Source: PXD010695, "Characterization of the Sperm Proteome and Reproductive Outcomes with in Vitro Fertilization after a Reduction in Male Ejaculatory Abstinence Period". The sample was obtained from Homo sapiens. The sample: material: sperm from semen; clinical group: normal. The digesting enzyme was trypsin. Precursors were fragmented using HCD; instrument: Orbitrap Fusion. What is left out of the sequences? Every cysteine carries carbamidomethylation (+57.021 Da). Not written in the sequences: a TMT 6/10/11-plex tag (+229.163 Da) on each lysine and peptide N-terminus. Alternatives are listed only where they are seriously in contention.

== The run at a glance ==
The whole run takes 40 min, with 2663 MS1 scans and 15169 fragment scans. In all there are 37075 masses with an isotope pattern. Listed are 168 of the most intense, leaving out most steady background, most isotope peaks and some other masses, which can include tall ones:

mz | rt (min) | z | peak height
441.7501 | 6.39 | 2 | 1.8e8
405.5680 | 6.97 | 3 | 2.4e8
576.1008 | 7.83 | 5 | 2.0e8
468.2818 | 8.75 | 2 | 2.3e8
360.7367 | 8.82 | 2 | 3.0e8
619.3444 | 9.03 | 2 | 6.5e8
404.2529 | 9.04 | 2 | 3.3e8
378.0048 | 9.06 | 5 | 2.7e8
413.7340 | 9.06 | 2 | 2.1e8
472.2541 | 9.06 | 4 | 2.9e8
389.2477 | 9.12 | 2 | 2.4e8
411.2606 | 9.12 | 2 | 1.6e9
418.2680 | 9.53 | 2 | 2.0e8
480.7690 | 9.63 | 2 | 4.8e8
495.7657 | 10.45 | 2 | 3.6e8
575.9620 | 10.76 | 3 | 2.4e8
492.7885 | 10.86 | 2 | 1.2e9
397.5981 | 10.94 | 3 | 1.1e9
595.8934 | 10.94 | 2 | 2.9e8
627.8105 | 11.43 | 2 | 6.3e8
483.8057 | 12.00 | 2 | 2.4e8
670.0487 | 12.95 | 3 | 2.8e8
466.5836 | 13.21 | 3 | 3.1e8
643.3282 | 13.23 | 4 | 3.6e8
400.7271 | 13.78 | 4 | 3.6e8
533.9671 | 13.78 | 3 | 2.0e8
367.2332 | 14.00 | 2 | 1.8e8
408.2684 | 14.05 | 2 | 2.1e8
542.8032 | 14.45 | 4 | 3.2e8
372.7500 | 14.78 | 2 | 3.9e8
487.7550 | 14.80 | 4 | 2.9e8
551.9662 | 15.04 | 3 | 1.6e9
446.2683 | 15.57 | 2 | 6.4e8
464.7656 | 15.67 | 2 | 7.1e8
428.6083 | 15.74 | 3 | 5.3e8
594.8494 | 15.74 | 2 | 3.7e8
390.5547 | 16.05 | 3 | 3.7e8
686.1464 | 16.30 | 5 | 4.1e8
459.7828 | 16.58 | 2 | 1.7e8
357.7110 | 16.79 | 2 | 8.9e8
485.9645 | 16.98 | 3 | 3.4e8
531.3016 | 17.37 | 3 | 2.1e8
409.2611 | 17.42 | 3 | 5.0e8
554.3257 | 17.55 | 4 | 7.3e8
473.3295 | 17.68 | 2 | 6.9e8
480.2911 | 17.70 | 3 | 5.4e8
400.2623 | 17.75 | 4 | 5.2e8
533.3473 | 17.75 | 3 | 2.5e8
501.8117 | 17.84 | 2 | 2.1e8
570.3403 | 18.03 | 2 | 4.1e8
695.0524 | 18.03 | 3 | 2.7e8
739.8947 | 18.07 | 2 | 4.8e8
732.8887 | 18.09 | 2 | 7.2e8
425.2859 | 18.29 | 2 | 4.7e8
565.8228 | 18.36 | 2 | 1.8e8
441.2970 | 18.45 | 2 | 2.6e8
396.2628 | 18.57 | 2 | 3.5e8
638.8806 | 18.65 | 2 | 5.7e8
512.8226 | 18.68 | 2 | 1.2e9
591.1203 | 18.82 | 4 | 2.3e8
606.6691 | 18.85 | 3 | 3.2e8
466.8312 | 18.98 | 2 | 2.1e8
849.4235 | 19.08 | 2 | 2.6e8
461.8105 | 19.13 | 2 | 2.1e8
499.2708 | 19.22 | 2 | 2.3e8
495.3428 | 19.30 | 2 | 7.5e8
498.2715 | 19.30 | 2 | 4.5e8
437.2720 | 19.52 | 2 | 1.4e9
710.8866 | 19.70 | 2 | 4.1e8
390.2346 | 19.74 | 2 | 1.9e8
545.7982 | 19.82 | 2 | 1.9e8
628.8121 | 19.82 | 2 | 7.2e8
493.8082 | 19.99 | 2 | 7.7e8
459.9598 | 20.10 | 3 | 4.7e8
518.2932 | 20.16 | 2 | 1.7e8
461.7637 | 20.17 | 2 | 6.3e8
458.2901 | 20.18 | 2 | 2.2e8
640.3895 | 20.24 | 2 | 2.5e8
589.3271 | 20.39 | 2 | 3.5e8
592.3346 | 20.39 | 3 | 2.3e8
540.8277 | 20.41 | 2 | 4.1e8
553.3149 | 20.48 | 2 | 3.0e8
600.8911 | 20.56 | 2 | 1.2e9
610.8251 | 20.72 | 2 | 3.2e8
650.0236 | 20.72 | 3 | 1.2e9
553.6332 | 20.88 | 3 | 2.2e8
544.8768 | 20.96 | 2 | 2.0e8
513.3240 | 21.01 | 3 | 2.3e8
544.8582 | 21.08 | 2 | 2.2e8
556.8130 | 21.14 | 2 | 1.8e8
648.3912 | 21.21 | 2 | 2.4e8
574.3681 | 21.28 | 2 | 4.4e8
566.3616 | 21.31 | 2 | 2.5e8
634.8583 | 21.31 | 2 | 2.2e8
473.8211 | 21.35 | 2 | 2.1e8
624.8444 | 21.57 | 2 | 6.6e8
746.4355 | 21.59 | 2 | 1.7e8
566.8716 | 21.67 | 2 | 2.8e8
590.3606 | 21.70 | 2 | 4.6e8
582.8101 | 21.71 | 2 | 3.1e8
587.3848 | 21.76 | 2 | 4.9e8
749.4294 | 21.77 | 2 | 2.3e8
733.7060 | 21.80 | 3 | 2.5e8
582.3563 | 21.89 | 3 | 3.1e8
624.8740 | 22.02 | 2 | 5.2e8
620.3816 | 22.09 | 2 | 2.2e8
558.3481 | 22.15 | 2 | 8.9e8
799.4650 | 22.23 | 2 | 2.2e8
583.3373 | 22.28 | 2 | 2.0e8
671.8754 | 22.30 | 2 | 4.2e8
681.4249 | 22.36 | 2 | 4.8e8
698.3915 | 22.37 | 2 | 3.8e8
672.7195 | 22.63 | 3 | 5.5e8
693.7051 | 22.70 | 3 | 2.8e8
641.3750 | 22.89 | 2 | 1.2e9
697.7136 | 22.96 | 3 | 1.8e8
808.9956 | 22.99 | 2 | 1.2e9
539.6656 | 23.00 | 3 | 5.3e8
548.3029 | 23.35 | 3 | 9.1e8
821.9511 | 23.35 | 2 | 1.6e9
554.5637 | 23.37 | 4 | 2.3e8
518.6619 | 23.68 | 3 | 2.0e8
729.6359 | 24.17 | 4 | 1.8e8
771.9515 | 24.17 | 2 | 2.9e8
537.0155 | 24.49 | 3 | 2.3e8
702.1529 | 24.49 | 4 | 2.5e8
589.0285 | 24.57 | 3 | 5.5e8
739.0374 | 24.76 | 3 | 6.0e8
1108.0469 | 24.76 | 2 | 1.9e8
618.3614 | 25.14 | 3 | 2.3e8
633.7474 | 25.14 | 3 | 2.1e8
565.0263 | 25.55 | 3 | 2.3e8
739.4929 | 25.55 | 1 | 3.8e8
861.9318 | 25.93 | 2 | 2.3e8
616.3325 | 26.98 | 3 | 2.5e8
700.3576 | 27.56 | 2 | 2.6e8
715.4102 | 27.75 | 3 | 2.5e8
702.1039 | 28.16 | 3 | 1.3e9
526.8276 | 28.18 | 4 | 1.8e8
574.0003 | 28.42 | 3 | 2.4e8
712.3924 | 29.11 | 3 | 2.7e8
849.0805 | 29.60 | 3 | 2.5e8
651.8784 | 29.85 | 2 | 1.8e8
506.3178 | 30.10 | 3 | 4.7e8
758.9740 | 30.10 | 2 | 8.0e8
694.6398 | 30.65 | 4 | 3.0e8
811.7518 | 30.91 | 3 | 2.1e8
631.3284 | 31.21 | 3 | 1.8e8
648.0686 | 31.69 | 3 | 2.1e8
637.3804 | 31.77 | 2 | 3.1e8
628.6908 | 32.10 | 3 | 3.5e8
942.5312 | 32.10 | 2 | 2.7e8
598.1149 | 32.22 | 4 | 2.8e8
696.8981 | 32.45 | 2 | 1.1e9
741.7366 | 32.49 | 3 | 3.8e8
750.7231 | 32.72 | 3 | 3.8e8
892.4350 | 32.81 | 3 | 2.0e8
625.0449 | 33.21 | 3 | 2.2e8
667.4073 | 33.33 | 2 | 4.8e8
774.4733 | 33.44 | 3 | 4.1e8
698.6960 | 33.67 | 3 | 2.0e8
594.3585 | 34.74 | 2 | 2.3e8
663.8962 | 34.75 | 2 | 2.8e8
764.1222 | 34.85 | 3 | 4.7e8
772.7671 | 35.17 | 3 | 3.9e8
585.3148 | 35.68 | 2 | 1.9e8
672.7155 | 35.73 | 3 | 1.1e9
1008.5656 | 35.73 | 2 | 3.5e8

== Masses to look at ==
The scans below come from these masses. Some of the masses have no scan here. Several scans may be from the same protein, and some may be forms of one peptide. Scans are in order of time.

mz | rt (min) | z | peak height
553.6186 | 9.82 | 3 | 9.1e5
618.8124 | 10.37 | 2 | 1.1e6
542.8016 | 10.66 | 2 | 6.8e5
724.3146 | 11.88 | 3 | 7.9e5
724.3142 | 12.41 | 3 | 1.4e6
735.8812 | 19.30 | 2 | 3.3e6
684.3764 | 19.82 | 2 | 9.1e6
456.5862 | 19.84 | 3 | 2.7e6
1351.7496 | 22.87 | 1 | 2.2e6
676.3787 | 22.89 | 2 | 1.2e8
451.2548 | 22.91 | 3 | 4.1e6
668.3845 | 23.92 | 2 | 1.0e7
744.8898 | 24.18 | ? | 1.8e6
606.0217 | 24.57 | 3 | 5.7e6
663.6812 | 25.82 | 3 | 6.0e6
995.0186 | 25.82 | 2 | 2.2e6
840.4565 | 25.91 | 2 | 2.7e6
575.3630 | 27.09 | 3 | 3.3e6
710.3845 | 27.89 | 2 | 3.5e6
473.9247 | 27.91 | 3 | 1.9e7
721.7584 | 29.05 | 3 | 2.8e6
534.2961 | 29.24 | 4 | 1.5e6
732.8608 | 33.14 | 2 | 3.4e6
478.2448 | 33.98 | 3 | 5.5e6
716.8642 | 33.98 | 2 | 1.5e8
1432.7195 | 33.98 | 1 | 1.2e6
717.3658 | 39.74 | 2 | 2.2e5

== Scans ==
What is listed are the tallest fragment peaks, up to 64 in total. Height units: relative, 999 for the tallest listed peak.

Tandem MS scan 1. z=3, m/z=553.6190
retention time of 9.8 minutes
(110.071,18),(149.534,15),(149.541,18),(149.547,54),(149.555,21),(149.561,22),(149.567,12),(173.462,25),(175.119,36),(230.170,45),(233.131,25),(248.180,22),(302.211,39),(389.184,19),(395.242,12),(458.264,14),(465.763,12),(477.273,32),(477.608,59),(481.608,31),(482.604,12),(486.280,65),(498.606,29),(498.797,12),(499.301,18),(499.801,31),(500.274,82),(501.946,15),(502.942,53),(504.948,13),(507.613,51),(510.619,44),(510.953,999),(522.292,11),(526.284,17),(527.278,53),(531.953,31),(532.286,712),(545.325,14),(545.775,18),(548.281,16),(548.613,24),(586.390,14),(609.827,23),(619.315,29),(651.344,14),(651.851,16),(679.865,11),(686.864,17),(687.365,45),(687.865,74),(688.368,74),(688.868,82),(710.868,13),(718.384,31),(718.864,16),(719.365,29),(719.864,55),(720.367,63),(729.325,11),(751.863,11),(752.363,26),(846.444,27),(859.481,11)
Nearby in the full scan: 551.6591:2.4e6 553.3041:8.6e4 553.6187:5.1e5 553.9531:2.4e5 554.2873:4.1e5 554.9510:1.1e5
Possible sequences:
* M(ox)M(ox)MQSGEAKR: low, 40%
* M(ox)MM(ox)QSGEAKR: very low, 25%
* MM(ox)M(ox)QSGEAKR: very low, 20%
Too few site-determining ions to place the modification firmly.
Assigned peaks (best match):
532.286	parent-CH4SO+++
230.170	whole tag
302.211	y3++
175.119	y1
586.390	y3-NH3
395.242	y5++
859.481	y6-NH3

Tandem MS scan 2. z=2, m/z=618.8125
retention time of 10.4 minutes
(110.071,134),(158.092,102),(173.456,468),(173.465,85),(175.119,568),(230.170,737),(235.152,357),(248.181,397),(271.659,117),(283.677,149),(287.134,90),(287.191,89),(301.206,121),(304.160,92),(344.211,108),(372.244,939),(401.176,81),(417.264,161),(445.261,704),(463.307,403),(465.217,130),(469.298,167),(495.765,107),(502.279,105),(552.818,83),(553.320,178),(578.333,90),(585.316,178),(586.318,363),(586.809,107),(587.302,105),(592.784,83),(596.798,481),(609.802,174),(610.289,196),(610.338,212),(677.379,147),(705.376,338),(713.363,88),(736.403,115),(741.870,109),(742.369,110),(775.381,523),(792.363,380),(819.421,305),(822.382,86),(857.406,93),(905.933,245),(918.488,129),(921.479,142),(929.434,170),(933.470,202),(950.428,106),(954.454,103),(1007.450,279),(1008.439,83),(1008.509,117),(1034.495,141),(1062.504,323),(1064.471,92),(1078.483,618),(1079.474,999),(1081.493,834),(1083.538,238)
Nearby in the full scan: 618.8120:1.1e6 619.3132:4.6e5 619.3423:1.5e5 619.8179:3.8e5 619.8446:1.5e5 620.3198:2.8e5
Possible sequences:
* GGTPYNNER: very high, 99%
Assigned peaks:
230.170	whole tag
445.261	b3
175.119	y1
792.363	y6
705.376	b5
1062.504	b8
819.421	b6
933.470	b7
609.802	parent-H2O++
417.264	a3
677.379	a5
344.211	b2
950.428	y8
158.092	y1-NH3
304.160	y2
287.134	y2-NH3
287.191	b1
401.176	y3-NH3
Apparently also in the isolation window: SGQSADSK [z=2] - y2 463.307, b3 502.279, y3 578.333, y5 736.403, b6 775.381, y7 921.479

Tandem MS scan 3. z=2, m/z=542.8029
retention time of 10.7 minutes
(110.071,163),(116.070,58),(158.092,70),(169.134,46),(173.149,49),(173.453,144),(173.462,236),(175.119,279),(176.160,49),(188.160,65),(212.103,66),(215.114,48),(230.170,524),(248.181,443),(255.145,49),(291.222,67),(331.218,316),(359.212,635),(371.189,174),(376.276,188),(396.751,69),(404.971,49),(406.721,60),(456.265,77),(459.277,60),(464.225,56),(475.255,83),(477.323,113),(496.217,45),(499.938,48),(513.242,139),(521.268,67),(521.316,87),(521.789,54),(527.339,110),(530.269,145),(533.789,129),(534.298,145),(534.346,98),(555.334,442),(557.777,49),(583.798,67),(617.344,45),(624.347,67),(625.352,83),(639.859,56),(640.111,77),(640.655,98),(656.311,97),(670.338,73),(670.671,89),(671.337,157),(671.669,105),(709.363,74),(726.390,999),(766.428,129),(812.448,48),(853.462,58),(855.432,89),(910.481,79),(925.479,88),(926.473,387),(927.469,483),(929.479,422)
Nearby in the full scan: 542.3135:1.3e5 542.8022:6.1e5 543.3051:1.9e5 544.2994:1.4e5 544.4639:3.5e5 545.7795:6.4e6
Possible sequences:
* EPVPNSGR: very high, 99%
Assigned peaks:
726.390	y7
359.212	b1
230.170	whole tag
555.334	b3
331.218	a1
175.119	y1
530.269	y5
513.242	y5-NH3
766.428	b5
527.339	a3
910.481	b7
456.265	b2
709.363	y7-NH3
158.092	y1-NH3
212.103	int(PN)
853.462	b6
215.114	y2-NH3

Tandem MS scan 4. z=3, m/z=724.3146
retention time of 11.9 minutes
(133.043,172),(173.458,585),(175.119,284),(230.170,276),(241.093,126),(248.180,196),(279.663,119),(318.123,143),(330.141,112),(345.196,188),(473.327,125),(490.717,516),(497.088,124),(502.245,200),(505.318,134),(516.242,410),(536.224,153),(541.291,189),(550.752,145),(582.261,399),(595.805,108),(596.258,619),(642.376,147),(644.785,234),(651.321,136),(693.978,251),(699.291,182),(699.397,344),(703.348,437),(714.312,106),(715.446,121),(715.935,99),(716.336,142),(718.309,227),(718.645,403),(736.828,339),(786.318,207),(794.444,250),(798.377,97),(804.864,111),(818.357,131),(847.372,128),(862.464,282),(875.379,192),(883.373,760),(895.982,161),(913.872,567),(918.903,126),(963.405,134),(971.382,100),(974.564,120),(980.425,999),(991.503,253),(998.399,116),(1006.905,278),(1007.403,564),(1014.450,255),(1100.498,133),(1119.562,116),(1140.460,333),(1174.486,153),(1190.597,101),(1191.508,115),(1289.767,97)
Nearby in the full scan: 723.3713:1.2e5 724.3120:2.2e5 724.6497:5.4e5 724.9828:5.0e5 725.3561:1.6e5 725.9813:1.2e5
Possible sequences:
* N(deam)GRPCSECPPSYGGSCR: very high, 99%
Assigned peaks:
980.425	y9
883.373	y8
596.258	b8++
913.872	y16++
490.717	y9++
516.242	b7++
718.645	parent-NH3+++
736.828	b11++
1140.460	y10
175.119	y1
230.170	whole tag
1014.450	b7-NH3
644.785	b9++
718.309	parent-H2O+++
786.318	y7
875.379	b14++
541.291	b3-NH3
345.196	b1
699.291	y6
133.043	Imm-C(cam)
536.224	y5
1174.486	b8-NH3
318.123	y2-NH3
963.405	y9-NH3
818.357	b12++
918.903	b15++
279.663	b3++
1191.508	b8
798.377	b5-NH3

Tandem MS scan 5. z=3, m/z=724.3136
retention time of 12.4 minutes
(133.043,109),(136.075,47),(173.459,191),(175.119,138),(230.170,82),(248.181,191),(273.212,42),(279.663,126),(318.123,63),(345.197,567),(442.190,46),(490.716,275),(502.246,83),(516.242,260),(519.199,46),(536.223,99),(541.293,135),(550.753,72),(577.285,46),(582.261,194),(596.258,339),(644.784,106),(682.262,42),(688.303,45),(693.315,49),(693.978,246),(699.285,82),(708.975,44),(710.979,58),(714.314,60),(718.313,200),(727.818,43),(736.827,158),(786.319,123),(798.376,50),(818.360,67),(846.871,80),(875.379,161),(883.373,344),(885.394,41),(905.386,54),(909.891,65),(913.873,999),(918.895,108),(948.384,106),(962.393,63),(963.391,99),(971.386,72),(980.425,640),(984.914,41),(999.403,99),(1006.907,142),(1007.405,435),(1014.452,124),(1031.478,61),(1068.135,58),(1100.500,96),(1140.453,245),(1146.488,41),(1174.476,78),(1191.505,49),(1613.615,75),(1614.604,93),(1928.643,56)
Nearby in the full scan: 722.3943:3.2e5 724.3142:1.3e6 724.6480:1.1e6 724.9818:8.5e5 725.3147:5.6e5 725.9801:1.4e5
Same precursor as scan 4. Recurring here: that scan's y5, y6, y7, y8, y9, y9++, y10 and y16++.
Possible sequences:
* N(deam)GRPCSECPPSYGGSCR: very high, 99%
Assigned peaks:
913.873	y16++
980.425	y9
345.197	b1
883.373	y8
596.258	b8++
490.716	y9++
516.242	b7++
1140.453	y10
718.313	parent-H2O+++
875.379	b14++
736.827	b11++
175.119	y1
541.293	b3-NH3
279.663	b3++
1014.452	b7-NH3
786.319	y7
133.043	Imm-C(cam)
918.895	b15++
644.784	b9++
963.391	y9-NH3
536.223	y5
230.170	whole tag
699.285	y6
846.871	b13++
1174.476	b8-NH3
1613.615	y14
818.360	b12++
909.891	b15-H2O++
318.123	y2-NH3
1031.478	b7
798.376	b5-NH3
1191.505	b8
693.315	b10++
136.075	Imm-Y
442.190	y8++
519.199	y5-NH3
727.818	b11-H2O++
682.262	y6-NH3

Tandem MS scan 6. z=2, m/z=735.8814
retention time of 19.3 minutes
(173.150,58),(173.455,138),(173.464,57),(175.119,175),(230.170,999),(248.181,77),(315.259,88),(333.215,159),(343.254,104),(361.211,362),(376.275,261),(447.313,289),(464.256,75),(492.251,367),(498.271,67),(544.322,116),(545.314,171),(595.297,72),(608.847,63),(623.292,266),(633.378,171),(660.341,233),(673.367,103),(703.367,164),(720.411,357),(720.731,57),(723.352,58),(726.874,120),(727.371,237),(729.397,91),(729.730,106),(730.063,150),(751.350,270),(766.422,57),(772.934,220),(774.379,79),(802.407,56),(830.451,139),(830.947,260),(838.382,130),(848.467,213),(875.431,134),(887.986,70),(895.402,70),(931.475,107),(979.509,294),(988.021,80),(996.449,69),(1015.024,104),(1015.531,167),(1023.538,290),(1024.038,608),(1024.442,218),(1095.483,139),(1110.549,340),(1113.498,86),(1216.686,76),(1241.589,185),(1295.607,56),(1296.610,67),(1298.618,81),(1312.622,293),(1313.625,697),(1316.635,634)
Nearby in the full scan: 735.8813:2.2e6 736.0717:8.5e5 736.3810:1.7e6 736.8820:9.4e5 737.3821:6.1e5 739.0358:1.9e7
Possible sequences:
* MMMQSGEAK: very high, 99%
Assigned peaks:
230.170	whole tag
492.251	b2
361.211	b1
720.411	y5
1110.549	y8
979.509	y7
447.313	y2
751.350	b4
623.292	b3
376.275	y1
727.371	parent-NH3++
1024.442	b7
848.467	y6
633.378	y4
333.215	a1
830.451	y6-H2O
1095.483	b8
838.382	b5
726.874	parent-H2O++
464.256	a2
595.297	a3
895.402	b6
996.449	a7
723.352	a4
Apparently also in the isolation window: LSDDNTIGKEEIQQR [z=3] - y1 175.119, y4 544.322, b3 545.314, b4 660.341, y5 673.367, b5 774.379, y6 802.407, b6 875.431, y8 1216.686

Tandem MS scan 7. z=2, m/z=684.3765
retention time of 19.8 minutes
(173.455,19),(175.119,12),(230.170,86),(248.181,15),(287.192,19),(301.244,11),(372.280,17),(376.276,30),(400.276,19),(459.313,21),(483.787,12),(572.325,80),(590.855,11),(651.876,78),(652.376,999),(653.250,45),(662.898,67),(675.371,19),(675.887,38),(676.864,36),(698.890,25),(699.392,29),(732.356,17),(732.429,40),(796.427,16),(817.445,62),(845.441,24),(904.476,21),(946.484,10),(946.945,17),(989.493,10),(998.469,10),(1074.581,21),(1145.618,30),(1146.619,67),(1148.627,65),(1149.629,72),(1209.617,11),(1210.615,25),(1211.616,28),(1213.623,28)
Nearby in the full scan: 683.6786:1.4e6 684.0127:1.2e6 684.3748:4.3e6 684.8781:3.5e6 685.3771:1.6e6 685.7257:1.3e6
Possible sequences:
* GLGDCIM(ox)K: high, 90%
Assigned peaks:
652.376	parent-CH4SO++
230.170	whole tag
572.325	b4
817.445	a6
732.429	y4-CH4SO
376.276	y1
845.441	b6
459.313	y2-CH4SO
904.476	y6-CH4SO
675.371	parent-H2O++
287.192	b1
400.276	b2
372.280	a2
732.356	b5
796.427	y4

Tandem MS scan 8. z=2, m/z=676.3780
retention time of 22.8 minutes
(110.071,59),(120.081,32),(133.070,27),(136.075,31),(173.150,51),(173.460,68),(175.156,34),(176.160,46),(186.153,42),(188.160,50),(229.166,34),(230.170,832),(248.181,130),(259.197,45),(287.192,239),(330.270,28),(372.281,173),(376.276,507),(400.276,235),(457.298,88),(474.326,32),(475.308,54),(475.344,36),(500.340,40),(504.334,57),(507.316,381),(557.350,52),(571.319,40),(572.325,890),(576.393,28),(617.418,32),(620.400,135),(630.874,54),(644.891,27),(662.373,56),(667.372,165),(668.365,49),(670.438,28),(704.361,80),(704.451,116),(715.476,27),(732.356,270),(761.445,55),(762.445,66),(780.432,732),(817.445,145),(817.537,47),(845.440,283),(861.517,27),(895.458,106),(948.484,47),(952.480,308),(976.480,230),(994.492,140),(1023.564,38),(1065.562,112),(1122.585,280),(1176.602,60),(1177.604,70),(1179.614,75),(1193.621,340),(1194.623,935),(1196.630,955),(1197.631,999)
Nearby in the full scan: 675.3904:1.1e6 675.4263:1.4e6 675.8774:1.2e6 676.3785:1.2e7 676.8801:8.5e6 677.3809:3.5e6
Compared with scan 7, this peptide measures about 16.00 Da lighter. Recurring here: scan 7's b1, b2, b4, b5, b6 and y1. Moved by the same mass: that scan's y4 to 780.432.
Possible sequences:
* GLGDCIMK: very high, 99%
Assigned peaks:
572.325	b4
230.170	whole tag
780.432	y4
376.276	y1
507.316	y2
952.480	y6
845.440	b6
732.356	b5
287.192	b1
400.276	b2
976.480	b7
372.281	a2
667.372	parent-H2O++
817.445	a6
620.400	y3
1065.562	y7
895.458	y5
457.298	b3
704.361	a5
948.484	a7
259.197	a1

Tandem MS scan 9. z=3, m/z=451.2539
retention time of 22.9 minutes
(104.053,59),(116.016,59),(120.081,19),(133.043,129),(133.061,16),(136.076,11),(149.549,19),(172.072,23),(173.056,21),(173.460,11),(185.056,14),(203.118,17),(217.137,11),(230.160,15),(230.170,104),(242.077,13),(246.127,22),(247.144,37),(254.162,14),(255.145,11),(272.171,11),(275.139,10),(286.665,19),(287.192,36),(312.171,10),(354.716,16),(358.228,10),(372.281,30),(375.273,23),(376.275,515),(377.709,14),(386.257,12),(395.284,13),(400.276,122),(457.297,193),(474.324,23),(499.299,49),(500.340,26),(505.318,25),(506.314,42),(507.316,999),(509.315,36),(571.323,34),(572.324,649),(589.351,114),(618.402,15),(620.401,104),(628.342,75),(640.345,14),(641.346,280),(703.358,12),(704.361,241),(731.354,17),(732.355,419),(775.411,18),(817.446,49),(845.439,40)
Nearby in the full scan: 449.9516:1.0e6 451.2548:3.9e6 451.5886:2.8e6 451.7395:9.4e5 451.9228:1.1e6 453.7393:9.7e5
Same neutral mass as scan 8, in a different charge state and at about the same time. Recurring here: that scan's b2, b3, b4, b5, b6, y1, y2 and y3.
Possible sequences:
* GLGDCIMK: very high, 99%
Assigned peaks:
507.316	y2
572.324	b4
376.275	y1
732.355	b5
704.361	a5
457.297	b3
133.043	Imm-C(cam)
400.276	b2
230.170	whole tag
620.401	y3
104.053	Imm-M
817.446	a6
845.439	b6
287.192	b1
372.281	a2
173.056	int(GD)
254.162	y2++

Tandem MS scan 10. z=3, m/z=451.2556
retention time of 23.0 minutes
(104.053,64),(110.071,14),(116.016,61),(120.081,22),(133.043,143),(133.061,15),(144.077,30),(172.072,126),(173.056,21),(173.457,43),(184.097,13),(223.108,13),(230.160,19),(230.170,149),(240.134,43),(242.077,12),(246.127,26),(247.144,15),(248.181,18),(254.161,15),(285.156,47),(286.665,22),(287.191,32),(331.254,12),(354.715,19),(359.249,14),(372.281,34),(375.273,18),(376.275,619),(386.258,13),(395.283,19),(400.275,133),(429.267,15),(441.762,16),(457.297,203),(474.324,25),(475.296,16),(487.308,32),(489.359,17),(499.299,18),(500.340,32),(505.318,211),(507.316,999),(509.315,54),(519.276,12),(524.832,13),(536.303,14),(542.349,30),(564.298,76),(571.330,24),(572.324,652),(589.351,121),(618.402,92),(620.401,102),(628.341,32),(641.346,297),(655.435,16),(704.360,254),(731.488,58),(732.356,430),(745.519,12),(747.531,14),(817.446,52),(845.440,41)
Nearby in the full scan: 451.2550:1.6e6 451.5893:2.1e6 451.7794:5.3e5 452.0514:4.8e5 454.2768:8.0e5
The same neutral mass as scan 8, at another charge and at about the same time. Shared peaks include that scan's b2, b3, b4, b5, b6, y1, y2 and y3.
Possible sequences:
* GLGDCIMK: very high, 99%
Assigned peaks:
507.316	y2
572.324	b4
376.275	y1
732.356	b5
704.360	a5
457.297	b3
230.170	whole tag
133.043	Imm-C(cam)
400.275	b2
620.401	y3
104.053	Imm-M
817.446	a6
845.440	b6
372.281	a2
287.191	b1
173.056	int(GD)
254.161	y2++
359.249	y1-NH3

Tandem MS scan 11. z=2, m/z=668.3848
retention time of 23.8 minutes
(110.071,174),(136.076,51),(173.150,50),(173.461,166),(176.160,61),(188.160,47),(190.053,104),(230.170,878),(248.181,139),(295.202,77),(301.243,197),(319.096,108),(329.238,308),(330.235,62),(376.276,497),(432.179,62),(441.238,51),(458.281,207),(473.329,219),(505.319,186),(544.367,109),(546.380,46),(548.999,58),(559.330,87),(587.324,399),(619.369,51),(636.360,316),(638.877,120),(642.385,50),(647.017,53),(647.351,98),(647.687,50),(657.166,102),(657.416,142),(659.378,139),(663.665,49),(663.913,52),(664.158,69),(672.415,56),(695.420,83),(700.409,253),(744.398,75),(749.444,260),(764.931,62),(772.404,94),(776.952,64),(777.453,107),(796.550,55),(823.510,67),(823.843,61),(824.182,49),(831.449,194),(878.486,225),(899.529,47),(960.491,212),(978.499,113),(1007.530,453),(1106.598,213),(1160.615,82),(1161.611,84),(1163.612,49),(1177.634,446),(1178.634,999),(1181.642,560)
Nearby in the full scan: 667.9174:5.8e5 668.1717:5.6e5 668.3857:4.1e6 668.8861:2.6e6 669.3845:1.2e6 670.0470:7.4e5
Possible sequences:
* VEEIMEK: very high, 99%
Assigned peaks:
230.170	whole tag
376.276	y1
1007.530	y6
587.324	b3
636.360	y3
329.238	b1
749.444	y4
700.409	b4
878.486	y5
960.491	b6
458.281	b2
301.243	a1
831.449	b5
505.319	y2
659.378	parent-H2O++
559.330	a3
672.415	a4

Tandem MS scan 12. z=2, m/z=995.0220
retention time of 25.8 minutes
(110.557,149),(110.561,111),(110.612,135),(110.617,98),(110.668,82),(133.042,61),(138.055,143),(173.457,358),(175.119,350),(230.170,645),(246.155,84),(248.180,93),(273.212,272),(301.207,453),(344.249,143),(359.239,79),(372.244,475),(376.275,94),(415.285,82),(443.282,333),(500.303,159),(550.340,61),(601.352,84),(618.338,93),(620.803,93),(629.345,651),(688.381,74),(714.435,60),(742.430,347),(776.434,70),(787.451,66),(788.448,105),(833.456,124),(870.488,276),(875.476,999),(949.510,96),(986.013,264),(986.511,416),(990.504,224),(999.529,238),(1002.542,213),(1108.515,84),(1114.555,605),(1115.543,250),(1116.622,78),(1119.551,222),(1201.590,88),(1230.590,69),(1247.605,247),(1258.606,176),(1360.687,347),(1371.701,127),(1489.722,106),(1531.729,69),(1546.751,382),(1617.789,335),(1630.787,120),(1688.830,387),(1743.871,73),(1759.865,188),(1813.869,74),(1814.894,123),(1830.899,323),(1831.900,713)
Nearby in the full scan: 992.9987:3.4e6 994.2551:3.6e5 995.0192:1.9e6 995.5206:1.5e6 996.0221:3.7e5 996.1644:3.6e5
Possible sequences:
* AAAGELQEDSGLCVLAR: very high, 99%
Assigned peaks:
875.476	y8
629.345	b5
230.170	whole tag
1114.555	b9
372.244	b2
301.207	b1
986.511	parent-NH3++
1688.830	y16
1546.751	y14
175.119	y1
1360.687	y12
742.430	b6
1617.789	y15
443.282	b3
870.488	b7
273.212	a1
986.013	parent-H2O++
1247.605	y11
999.529	b8
990.504	y9
1119.551	y10
1258.606	b11
500.303	b4
344.249	a2
1371.701	b12
1630.787	b14
1489.722	y13
788.448	y7
618.338	y5
1201.590	b10
601.352	a5
246.155	y2
415.285	a3
359.239	y3
1743.871	b15
1531.729	b13
133.042	Imm-C(cam)
714.435	a6

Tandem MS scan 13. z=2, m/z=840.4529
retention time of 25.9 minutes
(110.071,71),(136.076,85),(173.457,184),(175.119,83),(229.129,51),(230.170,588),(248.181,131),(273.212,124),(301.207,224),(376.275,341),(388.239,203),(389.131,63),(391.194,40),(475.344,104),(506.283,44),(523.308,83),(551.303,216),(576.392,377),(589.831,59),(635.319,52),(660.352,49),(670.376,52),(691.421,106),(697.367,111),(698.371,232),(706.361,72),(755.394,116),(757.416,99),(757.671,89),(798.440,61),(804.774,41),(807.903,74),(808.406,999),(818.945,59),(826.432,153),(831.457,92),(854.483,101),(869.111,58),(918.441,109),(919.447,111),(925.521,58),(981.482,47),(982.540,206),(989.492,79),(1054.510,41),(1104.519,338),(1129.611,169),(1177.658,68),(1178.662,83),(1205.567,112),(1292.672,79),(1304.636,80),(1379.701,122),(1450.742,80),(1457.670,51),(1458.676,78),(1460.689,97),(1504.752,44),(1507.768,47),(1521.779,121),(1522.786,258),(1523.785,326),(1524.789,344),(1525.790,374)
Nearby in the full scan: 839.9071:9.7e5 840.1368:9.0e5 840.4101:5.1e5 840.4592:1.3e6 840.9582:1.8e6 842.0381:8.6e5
Possible sequences:
* ASYFGAYDTVK: very high, 99%
Assigned peaks:
230.170	whole tag
576.392	y3
376.275	y1
1104.519	b8
698.371	b4
301.207	b1
551.303	b3
982.540	y7
388.239	b2
1129.611	y8
826.432	b6
273.212	a1
1379.701	y10
755.394	b5
1205.567	b9
691.421	y4
475.344	y2
854.483	y5
831.457	parent-H2O++
136.076	Imm-Y
523.308	a3
1304.636	b10
989.492	b7
1292.672	y9
798.440	a6
925.521	y6
670.376	a4

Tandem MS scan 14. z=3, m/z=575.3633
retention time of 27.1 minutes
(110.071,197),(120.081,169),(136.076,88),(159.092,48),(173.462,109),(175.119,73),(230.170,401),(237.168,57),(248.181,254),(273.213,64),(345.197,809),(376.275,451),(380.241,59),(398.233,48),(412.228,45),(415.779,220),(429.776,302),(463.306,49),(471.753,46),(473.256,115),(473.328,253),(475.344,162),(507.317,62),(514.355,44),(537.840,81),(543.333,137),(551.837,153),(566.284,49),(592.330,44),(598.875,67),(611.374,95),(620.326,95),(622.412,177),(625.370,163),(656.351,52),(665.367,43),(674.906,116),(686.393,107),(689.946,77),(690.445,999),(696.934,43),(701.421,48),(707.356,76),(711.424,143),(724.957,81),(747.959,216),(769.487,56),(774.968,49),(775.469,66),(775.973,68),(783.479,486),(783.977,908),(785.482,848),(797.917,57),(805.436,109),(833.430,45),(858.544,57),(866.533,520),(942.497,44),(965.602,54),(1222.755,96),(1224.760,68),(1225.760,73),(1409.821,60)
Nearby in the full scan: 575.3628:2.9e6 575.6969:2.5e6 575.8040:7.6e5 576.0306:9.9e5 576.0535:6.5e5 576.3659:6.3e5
Possible sequences:
* N(deam)GKVPFFVK: very high, 99%
Assigned peaks:
690.445	y8++
345.197	b1
866.533	y5
376.275	y1
230.170	whole tag
429.776	b4++
622.412	y3
120.081	Imm-F
625.370	b7++
475.344	y2
551.837	b6++
674.906	b8++
380.241	b3++
858.544	b4
769.487	y4
965.602	y6
514.355	int(GKV)

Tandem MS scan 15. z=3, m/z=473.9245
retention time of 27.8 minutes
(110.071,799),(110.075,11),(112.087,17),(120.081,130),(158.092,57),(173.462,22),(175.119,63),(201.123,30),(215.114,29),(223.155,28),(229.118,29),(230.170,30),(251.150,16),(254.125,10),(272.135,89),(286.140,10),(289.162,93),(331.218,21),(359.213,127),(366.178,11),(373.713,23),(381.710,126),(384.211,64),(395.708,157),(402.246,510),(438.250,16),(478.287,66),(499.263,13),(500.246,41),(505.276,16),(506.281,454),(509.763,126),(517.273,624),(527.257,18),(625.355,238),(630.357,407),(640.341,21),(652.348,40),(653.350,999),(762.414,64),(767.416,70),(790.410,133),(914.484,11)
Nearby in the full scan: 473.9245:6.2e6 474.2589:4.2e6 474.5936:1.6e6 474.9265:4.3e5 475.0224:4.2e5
Possible sequences:
* EFFHIDIGGR: very high, 99%
Assigned peaks:
653.350	b3
110.071	Imm-H
517.273	y5
402.246	y4
506.281	b2
630.357	y6
625.355	a3
395.708	b4++
790.410	b4
120.081	Imm-F
359.213	b1
509.763	b6++
289.162	y3
272.135	y3-NH3
767.416	y7
478.287	a2
384.211	y7++
762.414	a4
175.119	y1
158.092	y1-NH3
500.246	y5-NH3
230.170	whole tag
201.123	int(ID-CO)
229.118	int(ID)
215.114	y2-NH3
223.155	int(HI-CO)
331.218	a1
112.087	Imm-R-NH3
251.150	int(HI)
499.263	y5-H2O
914.484	y8
366.178	int(HID)
286.140	int(DIG)

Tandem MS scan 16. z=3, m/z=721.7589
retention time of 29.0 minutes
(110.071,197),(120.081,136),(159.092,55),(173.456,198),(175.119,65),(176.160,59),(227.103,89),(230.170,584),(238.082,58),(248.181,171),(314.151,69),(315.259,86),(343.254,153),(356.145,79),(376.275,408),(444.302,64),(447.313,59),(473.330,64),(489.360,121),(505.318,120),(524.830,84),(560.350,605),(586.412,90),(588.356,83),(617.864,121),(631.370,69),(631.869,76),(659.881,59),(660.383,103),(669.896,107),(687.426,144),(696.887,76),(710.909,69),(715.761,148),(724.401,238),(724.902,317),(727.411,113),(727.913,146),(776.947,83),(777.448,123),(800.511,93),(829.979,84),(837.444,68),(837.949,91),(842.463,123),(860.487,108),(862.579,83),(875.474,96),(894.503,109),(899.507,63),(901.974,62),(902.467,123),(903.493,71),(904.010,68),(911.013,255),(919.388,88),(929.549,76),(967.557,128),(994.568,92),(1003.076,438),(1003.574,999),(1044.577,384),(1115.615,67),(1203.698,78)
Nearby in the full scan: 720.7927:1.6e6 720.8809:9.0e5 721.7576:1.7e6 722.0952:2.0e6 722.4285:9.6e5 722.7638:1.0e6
Possible sequences:
* LTGSVLEDAWKEK: very high, 99%
Assigned peaks:
560.350	y5++
230.170	whole tag
376.275	y1
1044.577	b8
911.013	y12++
343.254	b1
715.761	parent-H2O+++
687.426	b5
617.864	y6++
505.318	y2
894.503	b12++
860.487	y11++
800.511	b6
315.259	a1
524.830	y4++
829.979	b11++
862.579	y3
588.356	b4
929.549	b7
1115.615	b9
473.330	a3
444.302	b2
159.092	Imm-W

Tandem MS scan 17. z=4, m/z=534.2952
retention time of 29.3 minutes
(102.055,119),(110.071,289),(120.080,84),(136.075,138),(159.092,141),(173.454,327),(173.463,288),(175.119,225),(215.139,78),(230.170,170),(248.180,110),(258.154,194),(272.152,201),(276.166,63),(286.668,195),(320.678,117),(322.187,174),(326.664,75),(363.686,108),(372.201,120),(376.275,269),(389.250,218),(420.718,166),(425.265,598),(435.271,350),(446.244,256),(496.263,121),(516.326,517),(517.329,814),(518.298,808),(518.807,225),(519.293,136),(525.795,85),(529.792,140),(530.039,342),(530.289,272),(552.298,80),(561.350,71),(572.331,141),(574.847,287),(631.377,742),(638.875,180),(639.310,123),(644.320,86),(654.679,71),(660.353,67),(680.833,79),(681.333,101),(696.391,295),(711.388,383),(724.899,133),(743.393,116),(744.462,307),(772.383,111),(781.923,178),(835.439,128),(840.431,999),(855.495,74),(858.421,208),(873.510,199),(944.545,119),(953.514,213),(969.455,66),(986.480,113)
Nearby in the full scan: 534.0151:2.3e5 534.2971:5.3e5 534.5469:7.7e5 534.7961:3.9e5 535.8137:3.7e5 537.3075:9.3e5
Possible sequences:
* FKDWLQDGNHLFR: very high, 99%
Assigned peaks:
425.265	b3++
435.271	y3
530.039	parent-NH3++++
696.391	b7++
110.071	Imm-H
574.847	b5++
530.289	parent-NH3++++ M+1
175.119	y1
858.421	y7
286.668	y4++
638.875	b6++
781.923	b9++
322.187	y2
230.170	whole tag
572.331	y4
159.092	Imm-W
529.792	parent-H2O++++
724.899	b8++
372.201	y6++
743.393	y6
986.480	y8
363.686	y6-NH3++
120.080	Imm-F
969.455	y8-NH3

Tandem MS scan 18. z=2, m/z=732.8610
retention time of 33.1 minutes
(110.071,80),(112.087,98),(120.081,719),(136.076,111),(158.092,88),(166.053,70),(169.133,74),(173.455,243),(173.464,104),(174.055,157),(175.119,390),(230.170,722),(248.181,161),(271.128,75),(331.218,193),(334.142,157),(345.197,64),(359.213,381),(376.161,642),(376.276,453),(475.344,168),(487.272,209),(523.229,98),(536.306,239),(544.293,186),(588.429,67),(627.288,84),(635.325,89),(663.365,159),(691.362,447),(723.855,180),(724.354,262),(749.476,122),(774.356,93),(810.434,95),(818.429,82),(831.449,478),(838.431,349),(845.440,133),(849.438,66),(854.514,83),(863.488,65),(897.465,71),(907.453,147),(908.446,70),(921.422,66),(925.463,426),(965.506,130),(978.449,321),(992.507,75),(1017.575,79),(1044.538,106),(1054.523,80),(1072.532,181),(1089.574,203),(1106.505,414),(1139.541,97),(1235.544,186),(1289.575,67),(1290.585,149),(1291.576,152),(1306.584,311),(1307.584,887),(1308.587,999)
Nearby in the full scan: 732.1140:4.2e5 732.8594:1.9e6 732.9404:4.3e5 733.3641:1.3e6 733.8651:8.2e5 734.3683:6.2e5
Possible sequences:
* EQGFFSFW(diox)R: high, 90%
Assigned peaks:
230.170	whole tag
120.081	Imm-F
376.161	y2-NH3
691.362	b4
925.463	b6
1106.505	y8
175.119	y1
359.213	b1
838.431	b5
978.449	y7
724.354	parent-H2O++ M+1
487.272	b2
331.218	a1
544.293	b3
1072.532	b7
723.855	parent-H2O++
663.365	a4
907.453	b6-H2O
1044.538	a7
112.087	Imm-R-NH3
523.229	y3-NH3
810.434	a5
774.356	y5
158.092	y1-NH3
627.288	y4
1054.523	b7-H2O
897.465	a6
921.422	y6

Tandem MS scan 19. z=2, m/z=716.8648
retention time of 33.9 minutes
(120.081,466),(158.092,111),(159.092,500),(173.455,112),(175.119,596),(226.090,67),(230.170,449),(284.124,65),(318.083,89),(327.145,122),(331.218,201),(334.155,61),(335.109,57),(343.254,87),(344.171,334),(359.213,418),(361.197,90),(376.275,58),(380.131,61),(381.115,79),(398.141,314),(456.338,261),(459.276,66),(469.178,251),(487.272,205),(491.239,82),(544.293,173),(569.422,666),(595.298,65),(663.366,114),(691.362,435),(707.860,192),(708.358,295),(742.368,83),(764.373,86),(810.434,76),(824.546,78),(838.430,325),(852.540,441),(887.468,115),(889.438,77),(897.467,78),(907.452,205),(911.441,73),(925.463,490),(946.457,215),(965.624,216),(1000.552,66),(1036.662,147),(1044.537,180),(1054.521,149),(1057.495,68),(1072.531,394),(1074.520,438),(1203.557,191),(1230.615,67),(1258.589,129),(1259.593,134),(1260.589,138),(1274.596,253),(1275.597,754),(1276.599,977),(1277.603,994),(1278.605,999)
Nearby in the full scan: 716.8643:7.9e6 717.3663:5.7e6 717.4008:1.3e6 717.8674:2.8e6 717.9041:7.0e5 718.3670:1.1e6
Relative to scan 18, this peptide measures about 31.99 Da lighter. Recurring here: that scan's b1, b2, b3, b4, b5, b6, b7 and y1. Moved by the same mass: scan 18's y4 to 595.298, y5 to 742.368, y6 to 889.438, y7 to 946.457, y8 to 1074.520.
Possible sequences:
* EQGFFSFWR: very high, 99%
Assigned peaks:
175.119	y1
159.092	Imm-W
925.463	b6
120.081	Imm-F
230.170	whole tag
1074.520	y8
691.362	b4
359.213	b1
1072.531	b7
344.171	y2-NH3
838.430	b5
708.358	parent-NH3++
946.457	y7
487.272	b2
907.452	b6-H2O
331.218	a1
707.860	parent-H2O++
1044.537	a7
544.293	b3
1054.521	b7-H2O
663.366	a4
158.092	y1-NH3
361.197	y2
742.368	y5
491.239	y3-NH3
897.467	a6
889.438	y6
810.434	a5
1057.495	y8-NH3
459.276	a2
595.298	y4
334.155	int(FW)

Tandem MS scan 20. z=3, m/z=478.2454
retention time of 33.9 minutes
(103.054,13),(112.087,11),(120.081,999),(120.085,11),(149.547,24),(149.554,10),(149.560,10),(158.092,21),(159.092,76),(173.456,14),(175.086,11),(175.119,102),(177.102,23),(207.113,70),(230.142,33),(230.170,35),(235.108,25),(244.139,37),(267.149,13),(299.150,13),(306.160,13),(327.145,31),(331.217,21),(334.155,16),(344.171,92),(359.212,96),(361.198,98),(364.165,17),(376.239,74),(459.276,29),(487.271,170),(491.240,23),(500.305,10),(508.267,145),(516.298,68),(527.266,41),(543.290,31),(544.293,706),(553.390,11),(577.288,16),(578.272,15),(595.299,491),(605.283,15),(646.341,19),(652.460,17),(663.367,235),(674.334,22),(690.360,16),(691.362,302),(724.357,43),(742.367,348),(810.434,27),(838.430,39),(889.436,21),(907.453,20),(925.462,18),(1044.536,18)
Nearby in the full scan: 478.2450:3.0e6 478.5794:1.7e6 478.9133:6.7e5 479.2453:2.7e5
Same neutral mass as scan 19, in a different charge state and at about the same time. Shared peaks include scan 19's b4, b5, b6, y1, y2, y4, y5 and y6.
Possible sequences:
* EQGFFSFWR: very high, 99%
Assigned peaks:
120.081	Imm-F
544.293	b3
595.299	y4
742.367	y5
691.362	b4
663.367	a4
487.271	b2
508.267	y3
175.119	y1
361.198	y2
359.212	b1
344.171	y2-NH3
159.092	Imm-W
207.113	int(FS-CO)
516.298	a3
724.357	y5-H2O
527.266	b3-NH3
838.430	b5
230.170	whole tag
459.276	a2
810.434	a5
235.108	int(FS)
491.240	y3-NH3
674.334	b4-NH3
158.092	y1-NH3
331.217	a1
889.436	y6
907.453	b6-H2O
925.462	b6
334.155	int(FW)
577.288	y4-H2O
578.272	y4-NH3
306.160	int(FW-CO)
112.087	Imm-R-NH3

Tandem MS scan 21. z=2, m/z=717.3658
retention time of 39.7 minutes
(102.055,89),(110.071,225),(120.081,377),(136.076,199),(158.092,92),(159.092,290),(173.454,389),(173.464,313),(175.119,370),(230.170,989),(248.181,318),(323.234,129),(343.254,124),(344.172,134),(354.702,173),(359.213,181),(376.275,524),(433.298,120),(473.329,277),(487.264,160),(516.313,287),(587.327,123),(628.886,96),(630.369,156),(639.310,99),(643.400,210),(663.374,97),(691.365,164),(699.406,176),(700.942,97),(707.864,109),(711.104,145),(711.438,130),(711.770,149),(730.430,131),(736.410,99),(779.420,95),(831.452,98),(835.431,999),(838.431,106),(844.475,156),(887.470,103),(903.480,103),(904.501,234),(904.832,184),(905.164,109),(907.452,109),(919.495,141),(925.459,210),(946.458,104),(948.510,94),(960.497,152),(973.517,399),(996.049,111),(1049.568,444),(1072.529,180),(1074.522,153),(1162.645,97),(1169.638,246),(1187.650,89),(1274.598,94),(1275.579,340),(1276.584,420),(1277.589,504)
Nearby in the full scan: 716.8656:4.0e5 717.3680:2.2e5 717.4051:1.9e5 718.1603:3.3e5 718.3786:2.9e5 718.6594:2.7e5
Possible sequences:
* EQGFFSFWR selected as M+1: very high, 99%
Assigned peaks:
230.170	whole tag
120.081	Imm-F
175.119	y1
159.092	Imm-W
925.459	b6
359.213	b1
1072.529	b7
691.365	b4
1074.522	y8
344.172	y2-NH3
707.864	parent-H2O++
907.452	b6-H2O
838.431	b5
946.458	y7
158.092	y1-NH3
102.055	Imm-E

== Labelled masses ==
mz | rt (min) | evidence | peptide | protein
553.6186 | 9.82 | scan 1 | M(ox)M(ox)MQSGEAKR (site uncertain) | SLC25A31
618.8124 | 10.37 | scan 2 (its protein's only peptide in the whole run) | GGTPYNNER | IGF2R (rests on one peptide)
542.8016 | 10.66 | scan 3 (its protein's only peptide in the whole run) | EPVPNSGR | SPATA45 (rests on one peptide)
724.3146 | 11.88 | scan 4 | N(deam)GRPCSECPPSYGGSCR | CRISPLD2
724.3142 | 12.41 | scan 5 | N(deam)GRPCSECPPSYGGSCR | CRISPLD2
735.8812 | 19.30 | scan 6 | MMMQSGEAK | SLC25A31
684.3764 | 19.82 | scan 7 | GLGDCIM(ox)K | SLC25A31
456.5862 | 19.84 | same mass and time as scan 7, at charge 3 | GLGDCIM(ox)K | SLC25A31
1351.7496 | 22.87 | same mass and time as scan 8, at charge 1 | GLGDCIMK | SLC25A31
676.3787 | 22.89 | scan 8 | GLGDCIMK | SLC25A31
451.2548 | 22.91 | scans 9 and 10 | GLGDCIMK | SLC25A31
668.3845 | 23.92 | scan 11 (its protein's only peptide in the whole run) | VEEIMEK | PPM1B (rests on one peptide)
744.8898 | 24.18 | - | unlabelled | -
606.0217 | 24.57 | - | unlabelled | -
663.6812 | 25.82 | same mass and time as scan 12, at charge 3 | AAAGELQEDSGLCVLAR | EFHD2
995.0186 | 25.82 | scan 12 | AAAGELQEDSGLCVLAR | EFHD2
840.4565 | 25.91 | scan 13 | ASYFGAYDTVK | SLC25A31
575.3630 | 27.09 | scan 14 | N(deam)GKVPFFVK | CRISPLD2
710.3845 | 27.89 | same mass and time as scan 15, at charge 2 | EFFHIDIGGR | SLC25A31
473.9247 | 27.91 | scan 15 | EFFHIDIGGR | SLC25A31
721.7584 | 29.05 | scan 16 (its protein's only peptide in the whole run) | LTGSVLEDAWKEK | PAIP1 (rests on one peptide)
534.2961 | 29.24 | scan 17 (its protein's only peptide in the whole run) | FKDWLQDGNHLFR | MROH8 (rests on one peptide)
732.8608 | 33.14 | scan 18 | EQGFFSFW(diox)R | SLC25A31
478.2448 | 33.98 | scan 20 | EQGFFSFWR | SLC25A31
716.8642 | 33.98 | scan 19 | EQGFFSFWR | SLC25A31
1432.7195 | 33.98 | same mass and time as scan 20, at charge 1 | EQGFFSFWR | SLC25A31
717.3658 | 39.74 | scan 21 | EQGFFSFWR selected as M+1 | SLC25A31

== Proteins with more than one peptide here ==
- Scans 1, 6, 7, 8, 9, 10, 13, 15, 18, 19, 20 and 21: 6 peptides of ADP/ATP translocase 4 (SLC25A31, Q9H0C2). These scans cover residues 76-84, 168-175, 201-211, 250-259 and 306-315 of its 315 residues.
- Scans 4, 5 and 14: 2 peptides of Cysteine-rich secretory protein LCCL domain-containing 2 (CRISPLD2, Q9H0B8). These scans cover residues 214-230 and 353-361 of its 497 residues.